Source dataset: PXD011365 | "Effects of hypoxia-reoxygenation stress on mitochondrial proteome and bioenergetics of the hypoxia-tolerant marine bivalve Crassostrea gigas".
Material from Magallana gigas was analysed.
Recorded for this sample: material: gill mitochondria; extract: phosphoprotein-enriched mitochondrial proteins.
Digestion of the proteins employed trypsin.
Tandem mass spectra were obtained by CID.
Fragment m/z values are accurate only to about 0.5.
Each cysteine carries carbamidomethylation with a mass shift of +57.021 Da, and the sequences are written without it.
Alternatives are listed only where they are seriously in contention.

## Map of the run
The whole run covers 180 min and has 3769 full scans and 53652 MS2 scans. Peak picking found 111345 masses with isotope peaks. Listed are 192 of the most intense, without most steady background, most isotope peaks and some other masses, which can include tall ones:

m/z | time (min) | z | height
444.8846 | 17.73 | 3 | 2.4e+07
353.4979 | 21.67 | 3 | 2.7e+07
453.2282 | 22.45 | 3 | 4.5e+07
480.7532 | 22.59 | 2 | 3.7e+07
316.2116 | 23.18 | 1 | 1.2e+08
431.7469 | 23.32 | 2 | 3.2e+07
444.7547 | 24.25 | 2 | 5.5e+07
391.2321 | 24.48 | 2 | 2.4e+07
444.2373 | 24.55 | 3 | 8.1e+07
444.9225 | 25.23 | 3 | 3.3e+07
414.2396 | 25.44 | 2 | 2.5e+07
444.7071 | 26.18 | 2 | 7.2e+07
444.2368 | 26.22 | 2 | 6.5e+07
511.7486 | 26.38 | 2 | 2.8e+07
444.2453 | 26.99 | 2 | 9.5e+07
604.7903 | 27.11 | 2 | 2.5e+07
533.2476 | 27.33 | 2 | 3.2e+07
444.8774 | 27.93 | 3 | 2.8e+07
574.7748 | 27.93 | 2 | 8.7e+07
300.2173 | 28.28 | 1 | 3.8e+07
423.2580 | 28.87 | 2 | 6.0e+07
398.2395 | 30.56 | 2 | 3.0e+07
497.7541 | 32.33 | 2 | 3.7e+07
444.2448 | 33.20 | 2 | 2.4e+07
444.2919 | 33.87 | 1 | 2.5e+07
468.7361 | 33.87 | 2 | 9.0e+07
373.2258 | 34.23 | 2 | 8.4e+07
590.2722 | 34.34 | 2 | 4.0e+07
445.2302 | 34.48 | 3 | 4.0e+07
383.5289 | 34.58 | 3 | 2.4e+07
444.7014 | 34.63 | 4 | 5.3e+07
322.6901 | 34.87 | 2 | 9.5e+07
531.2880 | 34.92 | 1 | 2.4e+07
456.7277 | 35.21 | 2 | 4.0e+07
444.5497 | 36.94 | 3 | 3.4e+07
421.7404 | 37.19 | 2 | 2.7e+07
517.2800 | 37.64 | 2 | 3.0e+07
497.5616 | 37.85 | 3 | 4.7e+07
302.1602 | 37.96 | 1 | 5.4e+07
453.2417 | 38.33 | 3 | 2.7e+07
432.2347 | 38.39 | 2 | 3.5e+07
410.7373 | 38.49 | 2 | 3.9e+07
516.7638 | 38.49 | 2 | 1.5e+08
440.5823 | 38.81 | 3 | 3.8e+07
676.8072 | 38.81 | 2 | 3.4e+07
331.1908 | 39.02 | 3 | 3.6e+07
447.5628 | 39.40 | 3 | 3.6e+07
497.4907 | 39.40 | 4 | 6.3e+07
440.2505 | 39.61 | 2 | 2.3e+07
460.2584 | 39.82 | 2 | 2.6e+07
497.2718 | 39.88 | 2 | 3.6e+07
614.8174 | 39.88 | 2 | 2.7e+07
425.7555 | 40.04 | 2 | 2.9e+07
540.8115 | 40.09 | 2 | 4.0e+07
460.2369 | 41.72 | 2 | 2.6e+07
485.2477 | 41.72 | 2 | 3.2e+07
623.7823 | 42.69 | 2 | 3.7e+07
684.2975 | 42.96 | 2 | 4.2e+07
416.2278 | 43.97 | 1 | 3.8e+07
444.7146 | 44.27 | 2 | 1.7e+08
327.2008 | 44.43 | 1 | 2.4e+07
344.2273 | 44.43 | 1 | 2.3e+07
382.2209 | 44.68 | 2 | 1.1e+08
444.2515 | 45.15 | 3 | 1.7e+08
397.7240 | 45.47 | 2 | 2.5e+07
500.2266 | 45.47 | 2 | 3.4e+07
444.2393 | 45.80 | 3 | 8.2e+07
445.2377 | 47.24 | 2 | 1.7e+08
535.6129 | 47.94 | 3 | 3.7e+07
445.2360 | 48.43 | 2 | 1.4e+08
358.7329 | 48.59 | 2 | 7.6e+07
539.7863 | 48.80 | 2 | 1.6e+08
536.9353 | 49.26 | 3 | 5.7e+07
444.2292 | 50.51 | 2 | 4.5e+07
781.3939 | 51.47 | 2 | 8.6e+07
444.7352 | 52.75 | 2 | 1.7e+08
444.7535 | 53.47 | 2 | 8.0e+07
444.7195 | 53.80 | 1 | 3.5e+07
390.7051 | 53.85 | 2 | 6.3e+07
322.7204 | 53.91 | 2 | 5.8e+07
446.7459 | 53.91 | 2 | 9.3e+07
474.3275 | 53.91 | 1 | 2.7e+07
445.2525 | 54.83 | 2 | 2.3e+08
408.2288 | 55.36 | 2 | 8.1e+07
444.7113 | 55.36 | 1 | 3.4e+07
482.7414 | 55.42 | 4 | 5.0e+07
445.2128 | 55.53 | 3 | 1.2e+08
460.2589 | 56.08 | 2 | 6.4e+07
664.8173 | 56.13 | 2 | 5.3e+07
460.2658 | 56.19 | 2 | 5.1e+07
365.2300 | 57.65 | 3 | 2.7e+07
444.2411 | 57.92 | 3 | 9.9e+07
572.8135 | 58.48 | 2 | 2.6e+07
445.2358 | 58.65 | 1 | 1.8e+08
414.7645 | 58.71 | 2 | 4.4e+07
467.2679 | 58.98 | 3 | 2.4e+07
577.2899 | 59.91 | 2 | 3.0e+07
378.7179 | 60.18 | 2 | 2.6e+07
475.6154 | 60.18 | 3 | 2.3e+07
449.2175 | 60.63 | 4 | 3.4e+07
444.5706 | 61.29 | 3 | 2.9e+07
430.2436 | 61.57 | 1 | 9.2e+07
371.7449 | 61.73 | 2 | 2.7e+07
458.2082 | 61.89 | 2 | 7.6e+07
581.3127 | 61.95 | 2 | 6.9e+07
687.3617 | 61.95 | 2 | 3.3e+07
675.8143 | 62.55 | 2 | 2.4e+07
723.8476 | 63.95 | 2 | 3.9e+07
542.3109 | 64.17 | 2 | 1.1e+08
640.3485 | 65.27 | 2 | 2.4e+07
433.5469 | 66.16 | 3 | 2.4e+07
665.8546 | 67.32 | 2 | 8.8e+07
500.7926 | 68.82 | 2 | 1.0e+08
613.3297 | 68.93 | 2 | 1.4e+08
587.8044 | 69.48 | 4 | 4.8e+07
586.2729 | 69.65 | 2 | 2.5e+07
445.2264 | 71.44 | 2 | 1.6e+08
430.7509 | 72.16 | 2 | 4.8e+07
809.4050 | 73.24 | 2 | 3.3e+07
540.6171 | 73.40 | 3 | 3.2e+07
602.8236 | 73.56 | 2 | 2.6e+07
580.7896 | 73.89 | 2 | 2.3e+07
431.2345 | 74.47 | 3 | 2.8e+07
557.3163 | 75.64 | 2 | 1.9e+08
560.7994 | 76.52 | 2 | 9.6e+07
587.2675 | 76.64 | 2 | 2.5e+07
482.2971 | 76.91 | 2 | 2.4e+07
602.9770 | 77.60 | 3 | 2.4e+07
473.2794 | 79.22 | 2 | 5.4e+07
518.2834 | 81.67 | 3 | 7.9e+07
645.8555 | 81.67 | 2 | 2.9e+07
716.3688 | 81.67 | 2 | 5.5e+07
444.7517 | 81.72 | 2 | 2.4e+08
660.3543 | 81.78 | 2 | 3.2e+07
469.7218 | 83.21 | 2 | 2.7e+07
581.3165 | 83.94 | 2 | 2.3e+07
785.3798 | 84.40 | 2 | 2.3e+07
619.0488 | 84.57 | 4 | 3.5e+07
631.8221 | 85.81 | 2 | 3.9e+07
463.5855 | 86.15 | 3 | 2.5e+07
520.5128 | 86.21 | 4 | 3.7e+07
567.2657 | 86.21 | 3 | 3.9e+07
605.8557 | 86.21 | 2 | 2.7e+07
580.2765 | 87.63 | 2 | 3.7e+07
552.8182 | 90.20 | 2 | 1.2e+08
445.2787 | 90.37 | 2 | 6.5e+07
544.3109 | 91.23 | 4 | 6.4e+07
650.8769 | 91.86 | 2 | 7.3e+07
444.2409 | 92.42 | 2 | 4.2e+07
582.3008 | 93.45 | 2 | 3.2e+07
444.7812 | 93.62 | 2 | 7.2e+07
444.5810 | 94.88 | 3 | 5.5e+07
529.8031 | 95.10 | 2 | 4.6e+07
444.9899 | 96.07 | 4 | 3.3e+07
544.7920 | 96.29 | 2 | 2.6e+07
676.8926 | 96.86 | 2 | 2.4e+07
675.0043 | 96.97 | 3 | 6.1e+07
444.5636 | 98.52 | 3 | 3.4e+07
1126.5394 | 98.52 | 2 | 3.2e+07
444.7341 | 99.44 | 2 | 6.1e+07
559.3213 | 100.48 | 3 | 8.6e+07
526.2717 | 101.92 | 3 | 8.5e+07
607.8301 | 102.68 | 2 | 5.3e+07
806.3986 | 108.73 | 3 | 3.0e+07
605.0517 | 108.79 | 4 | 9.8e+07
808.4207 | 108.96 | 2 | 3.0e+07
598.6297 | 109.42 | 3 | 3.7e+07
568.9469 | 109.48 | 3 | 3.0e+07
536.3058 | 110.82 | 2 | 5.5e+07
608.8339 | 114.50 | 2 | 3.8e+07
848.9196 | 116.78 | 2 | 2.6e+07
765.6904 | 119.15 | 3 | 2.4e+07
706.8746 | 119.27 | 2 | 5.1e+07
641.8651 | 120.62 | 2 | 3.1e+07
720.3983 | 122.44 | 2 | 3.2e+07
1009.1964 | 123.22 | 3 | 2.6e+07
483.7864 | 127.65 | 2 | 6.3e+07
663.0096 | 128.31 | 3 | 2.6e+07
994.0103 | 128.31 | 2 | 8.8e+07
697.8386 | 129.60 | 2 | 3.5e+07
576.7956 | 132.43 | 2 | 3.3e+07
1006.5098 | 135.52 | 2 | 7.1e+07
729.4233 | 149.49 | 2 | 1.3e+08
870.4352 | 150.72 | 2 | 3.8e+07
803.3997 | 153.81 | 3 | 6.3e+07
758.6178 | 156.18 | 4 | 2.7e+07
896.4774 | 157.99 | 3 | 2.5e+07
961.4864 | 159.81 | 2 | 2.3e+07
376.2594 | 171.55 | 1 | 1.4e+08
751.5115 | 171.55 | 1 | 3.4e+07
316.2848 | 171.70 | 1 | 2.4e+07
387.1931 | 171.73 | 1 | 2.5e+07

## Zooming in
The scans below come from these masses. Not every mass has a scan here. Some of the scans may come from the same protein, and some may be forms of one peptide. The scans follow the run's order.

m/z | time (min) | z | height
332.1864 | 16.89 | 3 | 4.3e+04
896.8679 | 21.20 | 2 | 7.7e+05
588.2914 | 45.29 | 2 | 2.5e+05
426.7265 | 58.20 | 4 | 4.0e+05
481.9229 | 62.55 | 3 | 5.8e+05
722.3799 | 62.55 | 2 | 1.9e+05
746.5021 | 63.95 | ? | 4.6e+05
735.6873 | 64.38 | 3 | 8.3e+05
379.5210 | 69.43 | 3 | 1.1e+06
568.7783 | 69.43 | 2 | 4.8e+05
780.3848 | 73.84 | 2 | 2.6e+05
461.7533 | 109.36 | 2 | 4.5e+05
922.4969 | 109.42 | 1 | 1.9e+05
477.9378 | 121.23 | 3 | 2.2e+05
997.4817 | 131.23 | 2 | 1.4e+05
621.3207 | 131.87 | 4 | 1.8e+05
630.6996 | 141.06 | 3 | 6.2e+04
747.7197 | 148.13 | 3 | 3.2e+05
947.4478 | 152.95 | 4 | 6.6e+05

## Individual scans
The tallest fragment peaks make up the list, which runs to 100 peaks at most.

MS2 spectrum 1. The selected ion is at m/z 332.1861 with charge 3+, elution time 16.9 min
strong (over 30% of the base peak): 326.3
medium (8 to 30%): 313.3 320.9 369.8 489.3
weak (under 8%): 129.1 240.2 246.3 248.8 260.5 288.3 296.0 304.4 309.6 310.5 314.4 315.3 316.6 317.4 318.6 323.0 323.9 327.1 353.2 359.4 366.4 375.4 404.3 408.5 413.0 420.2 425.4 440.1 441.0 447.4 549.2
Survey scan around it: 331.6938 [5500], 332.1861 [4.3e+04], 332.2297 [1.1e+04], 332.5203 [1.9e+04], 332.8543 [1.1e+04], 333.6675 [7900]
Interpretation: QQIEHLAR
Reliability: 95%
Interpreted peaks: 248.8 is y4 2+, 304.4 is y5-H2O 2+, 309.6 is b5-H2O 2+, 313.3 is y5 2+, 326.3 is precursor-H2O 3+, 359.4 is y3, 369.8 is y6 2+, 375.4 is b6 2+

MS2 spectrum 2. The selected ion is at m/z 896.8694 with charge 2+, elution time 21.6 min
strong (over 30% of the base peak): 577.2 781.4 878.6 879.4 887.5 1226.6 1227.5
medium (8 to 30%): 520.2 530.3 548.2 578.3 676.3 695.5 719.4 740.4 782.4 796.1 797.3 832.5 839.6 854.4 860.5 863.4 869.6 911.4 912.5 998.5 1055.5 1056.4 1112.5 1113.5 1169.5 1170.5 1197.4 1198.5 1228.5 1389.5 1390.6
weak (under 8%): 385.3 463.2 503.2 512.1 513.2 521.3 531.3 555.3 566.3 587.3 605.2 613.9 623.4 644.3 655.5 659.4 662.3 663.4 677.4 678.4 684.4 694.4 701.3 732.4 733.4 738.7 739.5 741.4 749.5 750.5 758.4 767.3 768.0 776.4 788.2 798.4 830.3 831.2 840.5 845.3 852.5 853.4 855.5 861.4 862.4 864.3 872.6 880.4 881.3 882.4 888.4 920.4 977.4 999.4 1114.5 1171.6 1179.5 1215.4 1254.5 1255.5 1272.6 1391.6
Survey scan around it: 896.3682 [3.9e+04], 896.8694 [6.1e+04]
Interpretation: no confident match

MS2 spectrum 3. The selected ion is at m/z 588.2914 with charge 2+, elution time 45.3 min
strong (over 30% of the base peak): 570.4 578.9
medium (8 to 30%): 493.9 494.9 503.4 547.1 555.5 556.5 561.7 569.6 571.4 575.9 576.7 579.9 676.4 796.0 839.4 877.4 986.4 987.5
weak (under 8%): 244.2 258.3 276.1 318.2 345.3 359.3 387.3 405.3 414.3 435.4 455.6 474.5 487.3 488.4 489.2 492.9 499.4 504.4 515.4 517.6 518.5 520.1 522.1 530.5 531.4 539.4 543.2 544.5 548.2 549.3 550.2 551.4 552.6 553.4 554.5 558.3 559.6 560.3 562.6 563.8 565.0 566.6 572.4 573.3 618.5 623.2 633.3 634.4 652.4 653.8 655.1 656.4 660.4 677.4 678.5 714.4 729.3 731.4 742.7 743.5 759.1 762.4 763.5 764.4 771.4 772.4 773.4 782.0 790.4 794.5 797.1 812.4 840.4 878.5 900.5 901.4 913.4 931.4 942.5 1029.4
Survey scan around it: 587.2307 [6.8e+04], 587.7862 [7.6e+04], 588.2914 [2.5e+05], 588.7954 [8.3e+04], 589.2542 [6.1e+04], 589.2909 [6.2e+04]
Interpretation: GLKDELDEEK
Reliability: 99%
Interpreted peaks: 276.1 is y2, 405.3 is y3, 414.3 is b4, 503.4 is y8 2+, 520.1 is y4, 543.2 is b5, 578.9 is precursor-H2O 2+, 633.3 is y5, 656.4 is b6, 762.4 is y6, 763.5 is y6 iso1, 771.4 is b7, 772.4 is b7 iso1, 877.4 is y7, 878.5 is y7 iso1, 900.5 is b8, 1029.4 is b9

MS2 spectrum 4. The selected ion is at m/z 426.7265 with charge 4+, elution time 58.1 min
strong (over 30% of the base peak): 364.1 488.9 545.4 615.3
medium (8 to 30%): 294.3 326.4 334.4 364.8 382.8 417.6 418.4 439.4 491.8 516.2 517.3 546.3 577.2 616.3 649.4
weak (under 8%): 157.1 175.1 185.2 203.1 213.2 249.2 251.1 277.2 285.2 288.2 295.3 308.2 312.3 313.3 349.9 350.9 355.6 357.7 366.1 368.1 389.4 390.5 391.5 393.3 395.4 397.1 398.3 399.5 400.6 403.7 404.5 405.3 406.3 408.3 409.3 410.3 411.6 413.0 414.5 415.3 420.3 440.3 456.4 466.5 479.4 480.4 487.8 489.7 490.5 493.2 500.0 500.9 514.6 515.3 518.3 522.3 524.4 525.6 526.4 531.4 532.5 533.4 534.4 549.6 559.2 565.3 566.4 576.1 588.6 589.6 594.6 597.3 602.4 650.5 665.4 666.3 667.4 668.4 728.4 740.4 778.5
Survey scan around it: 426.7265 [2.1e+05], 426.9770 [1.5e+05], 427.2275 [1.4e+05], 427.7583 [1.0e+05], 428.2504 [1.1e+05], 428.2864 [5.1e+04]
Interpretation: DRDEVIVLHVTDHR
Reliability: 99%
Interpreted peaks: 175.1 is y1, 294.3 is y2-H2O, 312.3 is y2, 326.4 is y8 3+, 364.1 is y9 3+, 382.8 is y6 2+, 439.4 is y7 2+, 488.9 is y8 2+, 516.2 is b4, 517.3 is b4 iso1, 545.4 is y9 2+, 615.3 is b5, 616.3 is b5 iso1, 728.4 is b6

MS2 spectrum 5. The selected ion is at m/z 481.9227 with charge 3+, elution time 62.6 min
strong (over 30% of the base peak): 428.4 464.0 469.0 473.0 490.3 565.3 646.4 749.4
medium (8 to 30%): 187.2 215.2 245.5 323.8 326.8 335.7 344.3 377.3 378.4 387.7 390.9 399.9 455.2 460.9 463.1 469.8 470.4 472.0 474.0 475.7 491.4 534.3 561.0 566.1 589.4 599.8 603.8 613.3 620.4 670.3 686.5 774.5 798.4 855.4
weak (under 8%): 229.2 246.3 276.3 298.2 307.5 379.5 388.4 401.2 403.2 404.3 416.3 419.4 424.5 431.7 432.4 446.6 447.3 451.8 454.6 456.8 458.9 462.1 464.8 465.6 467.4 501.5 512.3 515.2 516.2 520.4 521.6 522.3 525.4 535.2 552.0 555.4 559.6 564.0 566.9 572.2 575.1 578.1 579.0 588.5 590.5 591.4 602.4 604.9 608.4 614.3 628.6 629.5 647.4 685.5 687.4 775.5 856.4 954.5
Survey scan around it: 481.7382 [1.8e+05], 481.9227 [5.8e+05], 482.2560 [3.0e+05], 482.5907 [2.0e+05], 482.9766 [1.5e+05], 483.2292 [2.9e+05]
Interpretation: HIFNTGQGVIMAR
Reliability: 99%
Interpreted peaks: 229.2 is y2-NH3, 323.8 is y6 2+, 326.8 is b6-H2O 2+, 335.7 is b6 2+, 377.3 is y3, 387.7 is y7 2+, 390.9 is b7-H2O 2+, 399.9 is b7 2+, 416.3 is y8 2+, 428.4 is b8 2+, 469.0 is b9-H2O 2+, 490.3 is y4, 491.4 is y4 iso1, 512.3 is b4, 534.3 is b10 2+, 589.4 is y5, 599.8 is b11 2+, 613.3 is b5, 614.3 is b5 iso1, 646.4 is y6, 647.4 is y6 iso1, 670.3 is b6, 774.5 is y7, 775.5 is y7 iso1, 798.4 is b7, 855.4 is b8, 856.4 is b8 iso1, 954.5 is b9

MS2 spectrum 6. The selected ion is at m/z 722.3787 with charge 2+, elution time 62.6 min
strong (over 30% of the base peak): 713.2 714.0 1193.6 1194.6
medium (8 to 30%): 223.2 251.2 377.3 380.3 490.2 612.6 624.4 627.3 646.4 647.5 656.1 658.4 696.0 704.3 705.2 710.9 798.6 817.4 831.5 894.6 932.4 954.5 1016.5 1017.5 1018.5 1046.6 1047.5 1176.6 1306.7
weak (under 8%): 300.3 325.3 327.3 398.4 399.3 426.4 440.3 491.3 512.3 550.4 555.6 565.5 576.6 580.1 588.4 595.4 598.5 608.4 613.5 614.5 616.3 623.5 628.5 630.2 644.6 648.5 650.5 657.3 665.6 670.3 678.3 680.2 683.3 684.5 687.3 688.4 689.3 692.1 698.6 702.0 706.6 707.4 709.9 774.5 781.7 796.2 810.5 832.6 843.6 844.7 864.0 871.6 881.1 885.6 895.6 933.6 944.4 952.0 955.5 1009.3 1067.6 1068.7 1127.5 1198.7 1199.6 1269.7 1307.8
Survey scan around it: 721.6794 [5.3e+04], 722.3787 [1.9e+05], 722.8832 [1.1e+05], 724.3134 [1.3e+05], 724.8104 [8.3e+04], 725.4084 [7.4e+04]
The same neutral mass as scan 5, in a different charge state and at about the same time. Recurring here: that scan's b4, b6, b9, y3, y4, y6 and y7.
Interpretation: HIFNTGQGVIMAR
Reliability: 99%
Interpreted peaks: 223.2 is a2, 251.2 is b2, 377.3 is y3, 380.3 is b3-H2O, 490.2 is y4, 491.3 is y4 iso1, 512.3 is b4, 646.4 is y6, 647.5 is y6 iso1, 670.3 is b6, 713.2 is precursor-H2O 2+, 774.5 is y7, 831.5 is y8, 832.6 is y8 iso1, 932.4 is y9, 933.6 is y9 iso1, 954.5 is b9, 955.5 is b9 iso1, 1046.6 is y10, 1047.5 is y10 iso1, 1067.6 is b10, 1176.6 is y11-NH3, 1193.6 is y11, 1194.6 is y11 iso1, 1198.7 is b11, 1199.6 is b11 iso1, 1269.7 is b12, 1306.7 is y12, 1307.8 is y12 iso1

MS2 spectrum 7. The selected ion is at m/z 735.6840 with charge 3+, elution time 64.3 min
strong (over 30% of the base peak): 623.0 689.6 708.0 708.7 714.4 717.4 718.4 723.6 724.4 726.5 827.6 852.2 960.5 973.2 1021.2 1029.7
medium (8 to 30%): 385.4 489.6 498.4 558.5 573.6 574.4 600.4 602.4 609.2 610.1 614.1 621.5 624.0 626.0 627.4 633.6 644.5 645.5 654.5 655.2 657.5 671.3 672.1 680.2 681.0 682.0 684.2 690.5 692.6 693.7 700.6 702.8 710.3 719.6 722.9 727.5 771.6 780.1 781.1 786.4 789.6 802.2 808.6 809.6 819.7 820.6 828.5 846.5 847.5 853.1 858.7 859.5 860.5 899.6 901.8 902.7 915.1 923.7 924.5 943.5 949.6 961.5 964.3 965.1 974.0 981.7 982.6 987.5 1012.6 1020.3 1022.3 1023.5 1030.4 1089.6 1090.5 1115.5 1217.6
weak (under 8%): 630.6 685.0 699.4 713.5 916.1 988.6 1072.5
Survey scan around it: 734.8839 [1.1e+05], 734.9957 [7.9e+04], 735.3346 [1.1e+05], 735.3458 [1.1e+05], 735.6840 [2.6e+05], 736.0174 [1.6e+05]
Interpretation: LRDIEVTCQENEDNEVIK with an M+1 precursor
Reliability: 55%
Alternatives: LRDIEVTCQEN[Deamidated]EDNEVIK (30%)
Interpreted peaks (best match): 385.4 is b3, 498.4 is b4, 558.5 is b9 2+, 602.4 is y5, 623.0 is b10 2+, 627.4 is b5, 689.6 is y11 2+, 699.4 is y6-H2O, 717.4 is y6, 726.5 is b6, 727.5 is b6 iso1, 789.6 is y13 2+, 802.2 is b13 2+, 827.6 is b7, 846.5 is y7, 847.5 is y7 iso1, 923.7 is b15 2+, 943.5 is y8-NH3, 960.5 is y8, 961.5 is y8 iso1, 973.2 is b16 2+, 987.5 is b8, 988.6 is b8 iso1, 1029.7 is b17 2+, 1072.5 is y9-NH3, 1089.6 is y9, 1090.5 is y9 iso1, 1115.5 is b9, 1217.6 is y10

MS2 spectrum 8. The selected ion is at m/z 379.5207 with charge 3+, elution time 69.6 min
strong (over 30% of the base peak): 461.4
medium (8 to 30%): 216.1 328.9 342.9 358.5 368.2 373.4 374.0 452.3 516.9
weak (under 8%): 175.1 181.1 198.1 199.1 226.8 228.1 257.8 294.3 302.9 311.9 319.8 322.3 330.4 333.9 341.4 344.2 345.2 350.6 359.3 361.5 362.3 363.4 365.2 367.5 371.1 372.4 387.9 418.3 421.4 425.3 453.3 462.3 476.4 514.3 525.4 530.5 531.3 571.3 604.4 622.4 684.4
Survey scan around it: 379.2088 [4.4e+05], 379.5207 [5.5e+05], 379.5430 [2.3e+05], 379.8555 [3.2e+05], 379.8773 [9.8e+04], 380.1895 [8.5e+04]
Interpretation: SQFDSFHLR
Reliability: 99%
Interpreted peaks: 199.1 is b2-NH3, 216.1 is b2, 330.4 is y5 2+, 387.9 is y6 2+, 452.3 is y7-H2O 2+, 461.4 is y7 2+

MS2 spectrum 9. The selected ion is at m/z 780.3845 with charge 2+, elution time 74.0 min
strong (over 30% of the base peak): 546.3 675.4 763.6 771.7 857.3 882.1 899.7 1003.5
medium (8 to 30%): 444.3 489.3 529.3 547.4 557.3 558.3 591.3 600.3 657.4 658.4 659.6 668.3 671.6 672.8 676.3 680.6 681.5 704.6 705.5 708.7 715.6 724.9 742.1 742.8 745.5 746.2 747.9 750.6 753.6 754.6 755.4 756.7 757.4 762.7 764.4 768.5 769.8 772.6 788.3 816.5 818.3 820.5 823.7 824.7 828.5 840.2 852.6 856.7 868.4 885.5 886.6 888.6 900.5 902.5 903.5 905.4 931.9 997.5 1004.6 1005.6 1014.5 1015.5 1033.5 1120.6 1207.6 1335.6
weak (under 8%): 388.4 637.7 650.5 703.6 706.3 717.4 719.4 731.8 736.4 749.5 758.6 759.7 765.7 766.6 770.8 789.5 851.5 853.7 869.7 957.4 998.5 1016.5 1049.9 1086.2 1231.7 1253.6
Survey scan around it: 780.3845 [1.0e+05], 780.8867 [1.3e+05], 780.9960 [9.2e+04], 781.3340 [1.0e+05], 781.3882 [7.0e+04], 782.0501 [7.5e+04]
Interpretation: AEQDITNLEGTVNR
Reliability: 99%
Interpreted peaks: 388.4 is y3, 444.3 is b4, 489.3 is y4, 529.3 is a5 or y5-NH3, 546.3 is y5, 547.4 is y5 iso1, 557.3 is b5, 558.3 is b5 iso1, 657.4 is y6-H2O, 658.4 is b6, 675.4 is y6, 676.3 is y6 iso1, 680.6 is y12 2+, 771.7 is precursor-H2O 2+, 868.4 is b8-NH3, 885.5 is b8, 886.6 is b8 iso1, 902.5 is y8, 903.5 is y8 iso1, 997.5 is b9-NH3, 998.5 is b9-NH3 iso1, 1003.5 is y9, 1004.6 is y9 iso1, 1014.5 is b9, 1015.5 is b9 iso1, 1231.7 is y11, 1253.6 is b12-H2O

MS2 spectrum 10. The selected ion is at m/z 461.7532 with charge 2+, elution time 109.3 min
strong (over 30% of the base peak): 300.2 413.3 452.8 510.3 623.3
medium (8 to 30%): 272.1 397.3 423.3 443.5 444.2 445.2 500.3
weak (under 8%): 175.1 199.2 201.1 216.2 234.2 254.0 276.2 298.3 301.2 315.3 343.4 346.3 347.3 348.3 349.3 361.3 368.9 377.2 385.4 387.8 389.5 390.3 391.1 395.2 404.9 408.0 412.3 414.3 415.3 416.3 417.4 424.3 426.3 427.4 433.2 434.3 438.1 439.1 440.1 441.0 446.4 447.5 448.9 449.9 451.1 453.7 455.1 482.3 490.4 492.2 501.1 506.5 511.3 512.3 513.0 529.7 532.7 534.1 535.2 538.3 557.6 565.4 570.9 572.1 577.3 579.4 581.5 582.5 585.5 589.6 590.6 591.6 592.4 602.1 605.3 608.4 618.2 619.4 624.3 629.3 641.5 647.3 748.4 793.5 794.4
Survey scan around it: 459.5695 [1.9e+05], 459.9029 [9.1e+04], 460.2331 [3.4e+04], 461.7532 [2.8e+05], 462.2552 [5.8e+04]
Interpretation: [Acetyl]-SGLISFTR
Reliability: 98%
Interpreted peaks: 272.1 is a3, 276.2 is y2, 300.2 is b3, 395.2 is b4-H2O, 397.3 is y7 2+, 413.3 is b4, 414.3 is b4 iso1, 423.3 is y3, 424.3 is y3 iso1, 452.8 is precursor-H2O 2+, 492.2 is y4-H2O, 500.3 is b5, 510.3 is y4, 511.3 is y4 iso1, 623.3 is y5, 624.3 is y5 iso1, 629.3 is b6-H2O, 647.3 is b6, 748.4 is b7

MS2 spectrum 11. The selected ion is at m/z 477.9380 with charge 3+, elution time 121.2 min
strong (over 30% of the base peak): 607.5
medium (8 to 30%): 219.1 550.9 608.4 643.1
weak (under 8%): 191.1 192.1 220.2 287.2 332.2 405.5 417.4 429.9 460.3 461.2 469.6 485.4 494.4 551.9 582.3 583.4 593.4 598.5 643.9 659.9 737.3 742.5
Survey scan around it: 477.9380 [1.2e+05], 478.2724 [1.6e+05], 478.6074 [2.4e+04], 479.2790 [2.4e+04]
Interpretation: FALLEYIGQIHK
Reliability: 99%
Interpreted peaks: 191.1 is a2, 219.1 is b2, 332.2 is b3, 429.9 is y7 2+, 485.4 is y8-H2O 2+, 494.4 is y8 2+, 550.9 is y9 2+, 582.3 is y5, 583.4 is y5 iso1, 607.5 is y10 2+, 643.1 is y11 2+, 737.3 is b6

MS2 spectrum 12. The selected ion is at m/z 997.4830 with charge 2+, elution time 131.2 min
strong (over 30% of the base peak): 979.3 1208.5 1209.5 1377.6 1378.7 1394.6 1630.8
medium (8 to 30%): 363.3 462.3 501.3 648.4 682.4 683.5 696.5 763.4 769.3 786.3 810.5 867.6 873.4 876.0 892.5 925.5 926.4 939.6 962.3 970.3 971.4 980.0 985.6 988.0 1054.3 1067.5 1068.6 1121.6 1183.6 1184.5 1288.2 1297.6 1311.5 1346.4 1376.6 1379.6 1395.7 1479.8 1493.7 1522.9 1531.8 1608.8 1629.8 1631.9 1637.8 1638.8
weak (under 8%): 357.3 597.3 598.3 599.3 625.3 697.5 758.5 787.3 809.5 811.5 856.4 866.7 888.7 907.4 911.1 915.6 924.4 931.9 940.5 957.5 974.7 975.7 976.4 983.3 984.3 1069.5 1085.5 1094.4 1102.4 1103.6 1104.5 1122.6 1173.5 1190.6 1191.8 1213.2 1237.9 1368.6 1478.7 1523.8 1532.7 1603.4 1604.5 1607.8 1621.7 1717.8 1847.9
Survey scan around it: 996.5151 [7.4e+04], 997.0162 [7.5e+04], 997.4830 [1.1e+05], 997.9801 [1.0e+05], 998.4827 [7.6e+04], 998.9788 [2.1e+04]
Interpretation: NELDQWSQTEDFQLLK
Reliability: 99%
Interpreted peaks: 357.3 is b3, 501.3 is y4, 648.4 is y5, 758.5 is a6, 763.4 is y6, 769.3 is b6-NH3, 786.3 is b6, 787.3 is b6 iso1, 810.5 is y13-H2O 2+, 856.4 is b7-NH3, 873.4 is b7, 876.0 is y14 2+, 892.5 is y7, 983.3 is b8-H2O, 1085.5 is b9-NH3, 1102.4 is b9, 1103.6 is y9-H2O, 1121.6 is y9, 1122.6 is y9 iso1, 1190.6 is y10-H2O, 1208.5 is y10, 1209.5 is y10 iso1, 1346.4 is b11, 1376.6 is y11-H2O, 1377.6 is y11-NH3, 1394.6 is y11, 1395.7 is y11 iso1, 1493.7 is b12, 1522.9 is y12, 1523.8 is y12 iso1, 1621.7 is b13, 1637.8 is y13, 1638.8 is y13 iso1, 1717.8 is b14-NH3, 1847.9 is b15

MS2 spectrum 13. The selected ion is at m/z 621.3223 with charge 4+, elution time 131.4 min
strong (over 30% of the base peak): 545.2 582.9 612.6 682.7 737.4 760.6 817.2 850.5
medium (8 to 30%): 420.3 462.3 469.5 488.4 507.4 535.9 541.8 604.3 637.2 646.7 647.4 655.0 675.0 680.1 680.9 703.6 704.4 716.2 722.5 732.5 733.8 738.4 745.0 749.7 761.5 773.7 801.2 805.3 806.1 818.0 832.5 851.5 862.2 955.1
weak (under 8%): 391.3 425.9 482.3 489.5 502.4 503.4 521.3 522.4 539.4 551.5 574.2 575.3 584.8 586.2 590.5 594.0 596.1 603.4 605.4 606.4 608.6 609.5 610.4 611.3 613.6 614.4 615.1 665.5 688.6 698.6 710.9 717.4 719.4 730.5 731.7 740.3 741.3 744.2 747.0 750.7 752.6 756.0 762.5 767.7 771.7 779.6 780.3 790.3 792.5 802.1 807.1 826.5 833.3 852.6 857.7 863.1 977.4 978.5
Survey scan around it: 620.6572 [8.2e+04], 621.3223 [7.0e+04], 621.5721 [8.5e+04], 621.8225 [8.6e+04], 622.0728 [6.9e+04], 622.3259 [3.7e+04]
Interpretation: HYFHPDDGIPIIGGIIDTTTTAK
Reliability: 99%
Interpreted peaks: 420.3 is y4, 521.3 is y5, 541.8 is b9 2+, 545.2 is b15 3+, 582.9 is b16 3+, 604.3 is y6-H2O, 703.6 is b12 2+, 737.4 is y7, 738.4 is y7 iso1, 760.6 is b14 2+, 817.2 is b15 2+, 832.5 is y8-H2O, 833.3 is y8-H2O iso1, 850.5 is y8, 851.5 is y8 iso1

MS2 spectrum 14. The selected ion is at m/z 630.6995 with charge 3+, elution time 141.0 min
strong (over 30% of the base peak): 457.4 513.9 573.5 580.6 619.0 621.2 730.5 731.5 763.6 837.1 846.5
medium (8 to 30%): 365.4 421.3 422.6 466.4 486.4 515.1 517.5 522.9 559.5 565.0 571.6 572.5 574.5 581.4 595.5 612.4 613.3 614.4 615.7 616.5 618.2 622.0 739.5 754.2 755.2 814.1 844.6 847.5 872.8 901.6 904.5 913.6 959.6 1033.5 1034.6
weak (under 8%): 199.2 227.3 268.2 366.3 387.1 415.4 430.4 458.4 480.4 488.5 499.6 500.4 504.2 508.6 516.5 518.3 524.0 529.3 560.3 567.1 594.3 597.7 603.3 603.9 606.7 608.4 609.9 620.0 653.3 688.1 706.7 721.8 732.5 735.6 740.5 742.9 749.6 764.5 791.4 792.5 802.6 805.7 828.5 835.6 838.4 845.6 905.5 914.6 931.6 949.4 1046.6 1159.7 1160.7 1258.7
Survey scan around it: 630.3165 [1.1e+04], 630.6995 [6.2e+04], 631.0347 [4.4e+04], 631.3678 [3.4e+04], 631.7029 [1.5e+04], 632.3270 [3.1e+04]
Interpretation: HGLIPLVNSLDVPGIFAK
Reliability: 99%
Interpreted peaks: 268.2 is y5 2+, 421.3 is b4, 457.4 is b9-H2O 2+, 466.4 is b9 2+, 480.4 is y9 2+, 500.4 is b5-H2O, 513.9 is b10-H2O 2+, 522.9 is b10 2+, 571.6 is b11-H2O 2+, 580.6 is b11 2+, 730.5 is b7, 731.5 is y7, 732.5 is y7 iso1, 735.6 is y14 2+, 763.6 is b15 2+, 837.1 is b16 2+, 844.6 is b8, 845.6 is b8 iso1, 846.5 is y8, 847.5 is y8 iso1, 872.8 is b17 2+, 913.6 is b9-H2O, 931.6 is b9, 959.6 is y9, 1046.6 is y10, 1159.7 is b11, 1258.7 is b12

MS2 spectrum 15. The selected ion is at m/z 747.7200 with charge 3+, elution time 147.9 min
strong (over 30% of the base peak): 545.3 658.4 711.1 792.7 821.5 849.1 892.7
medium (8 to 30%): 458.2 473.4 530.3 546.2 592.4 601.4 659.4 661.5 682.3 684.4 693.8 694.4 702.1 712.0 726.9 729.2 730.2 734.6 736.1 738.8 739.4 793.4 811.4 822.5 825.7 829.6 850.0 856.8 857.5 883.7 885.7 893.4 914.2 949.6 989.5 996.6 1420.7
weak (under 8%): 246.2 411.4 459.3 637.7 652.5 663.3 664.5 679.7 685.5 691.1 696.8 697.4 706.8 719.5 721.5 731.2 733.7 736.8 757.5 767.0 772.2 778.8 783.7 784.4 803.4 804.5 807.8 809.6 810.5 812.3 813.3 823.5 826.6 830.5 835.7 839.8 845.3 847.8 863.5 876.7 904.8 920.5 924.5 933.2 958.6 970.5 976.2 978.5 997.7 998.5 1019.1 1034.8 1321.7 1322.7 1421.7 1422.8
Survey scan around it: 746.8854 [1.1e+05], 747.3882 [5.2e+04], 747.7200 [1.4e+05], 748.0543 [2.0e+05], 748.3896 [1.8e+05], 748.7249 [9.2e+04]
Interpretation: SYLDLFPKEDLVYLSPDAR
Reliability: 90%
Interpreted peaks: 246.2 is y2, 458.2 is y4, 459.3 is y4 iso1, 545.3 is y5, 546.2 is y5 iso1, 592.4 is b5, 658.4 is y6, 659.4 is y6 iso1, 661.5 is b11 2+, 694.4 is y12-H2O 2+, 702.1 is b12-H2O 2+, 711.1 is b12 2+, 739.4 is b6, 792.7 is b13 2+, 803.4 is y7-H2O, 821.5 is y7, 822.5 is y7 iso1, 825.7 is y14 2+, 849.1 is b14 2+, 883.7 is b15-H2O 2+, 892.7 is b15 2+, 920.5 is y8, 989.5 is b17-H2O 2+, 998.5 is b17 2+, 1321.7 is b11, 1322.7 is b11 iso1, 1420.7 is b12, 1421.7 is b12 iso1

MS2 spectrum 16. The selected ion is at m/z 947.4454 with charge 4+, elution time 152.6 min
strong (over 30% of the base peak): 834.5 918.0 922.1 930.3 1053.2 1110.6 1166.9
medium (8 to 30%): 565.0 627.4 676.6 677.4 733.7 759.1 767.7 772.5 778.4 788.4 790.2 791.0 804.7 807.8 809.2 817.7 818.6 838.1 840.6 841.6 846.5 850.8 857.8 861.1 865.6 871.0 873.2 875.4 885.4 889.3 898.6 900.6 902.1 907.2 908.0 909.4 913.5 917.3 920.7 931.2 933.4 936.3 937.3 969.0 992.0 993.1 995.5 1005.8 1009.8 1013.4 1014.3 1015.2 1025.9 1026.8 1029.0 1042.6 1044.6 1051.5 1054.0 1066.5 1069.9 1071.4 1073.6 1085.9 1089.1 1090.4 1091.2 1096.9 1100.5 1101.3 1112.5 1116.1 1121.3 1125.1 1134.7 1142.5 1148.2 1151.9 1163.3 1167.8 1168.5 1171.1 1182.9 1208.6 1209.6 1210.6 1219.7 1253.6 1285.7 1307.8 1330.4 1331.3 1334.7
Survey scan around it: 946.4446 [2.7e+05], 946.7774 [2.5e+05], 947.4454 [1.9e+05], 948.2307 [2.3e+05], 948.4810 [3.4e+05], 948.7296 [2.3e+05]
Interpretation: no confident match

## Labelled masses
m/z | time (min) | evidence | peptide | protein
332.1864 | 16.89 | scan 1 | QQIEHLAR | SAM domain-containing protein (A0A8W8N424)
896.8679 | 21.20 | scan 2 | no label | -
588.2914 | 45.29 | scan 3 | GLKDELDEEK | Leucine-rich repeat flightless-interacting protein 2 (A0A8W8M3P2)
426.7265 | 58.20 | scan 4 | DRDEVIVLHVTDHR | UspA domain-containing protein (K1PG00)
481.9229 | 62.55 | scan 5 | HIFNTGQGVIMAR | Deoxynucleoside kinase domain-containing protein (A0A8W8MEW5)
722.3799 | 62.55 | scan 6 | HIFNTGQGVIMAR | Deoxynucleoside kinase domain-containing protein (A0A8W8MEW5)
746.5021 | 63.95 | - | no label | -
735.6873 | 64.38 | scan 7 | LRDIEVTCQENEDNEVIK with an M+1 precursor (modification uncertain) | Microtubule-associated protein RP/EB family member 3 (K1QJL6)
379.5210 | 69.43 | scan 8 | SQFDSFHLR | Deoxynucleoside kinase domain-containing protein (A0A8W8MEW5)
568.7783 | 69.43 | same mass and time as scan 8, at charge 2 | SQFDSFHLR | Deoxynucleoside kinase domain-containing protein (A0A8W8MEW5)
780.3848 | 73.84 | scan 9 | AEQDITNLEGTVNR | Leucine-rich repeat flightless-interacting protein 2 (A0A8W8M3P2)
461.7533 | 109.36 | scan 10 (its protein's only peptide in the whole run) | [Acetyl]-SGLISFTR | Uncharacterized protein (A0A8W8M7U6) (rests on one peptide)
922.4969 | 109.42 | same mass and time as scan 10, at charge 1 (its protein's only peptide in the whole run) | [Acetyl]-SGLISFTR | Uncharacterized protein (A0A8W8M7U6) (rests on one peptide)
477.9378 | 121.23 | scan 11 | FALLEYIGQIHK | Carboxypeptidase D (K1R4Y6)
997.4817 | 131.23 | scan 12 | NELDQWSQTEDFQLLK | Carboxypeptidase D (K1R4Y6)
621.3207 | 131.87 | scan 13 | HYFHPDDGIPIIGGIIDTTTTAK | RNA (guanine-9-)-methyltransferase domain-containing protein 1 (A0A8W8LX64)
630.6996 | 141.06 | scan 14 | HGLIPLVNSLDVPGIFAK | Glutamyl-tRNA(Gln) amidotransferase subunit A, mitochondrial (K1Q9T0)
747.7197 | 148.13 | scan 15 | SYLDLFPKEDLVYLSPDAR | RNA (guanine-9-)-methyltransferase domain-containing protein 1 (A0A8W8LX64)
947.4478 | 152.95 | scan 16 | no label | -

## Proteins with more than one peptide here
- Scans 3 and 9: 2 peptides of Leucine-rich repeat flightless-interacting protein 2 (A0A8W8M3P2, Magallana gigas). These scans cover residues 265-274 and 315-328 of its 394 residues.
- Scans 5, 6 and 8: 2 peptides of Deoxynucleoside kinase domain-containing protein (A0A8W8MEW5, Magallana gigas). These scans cover residues 155-163 and 173-185 of its 401 residues.
- Scans 11 and 12: 2 peptides of Carboxypeptidase D (CGI_10014999, K1R4Y6, Magallana gigas). These scans cover residues 758-769 and 848-863 of its 1793 residues.
- Scans 13 and 15: 2 peptides of RNA (guanine-9-)-methyltransferase domain-containing protein 1 (A0A8W8LX64, Magallana gigas). These scans cover residues 258-299 of its 368 residues.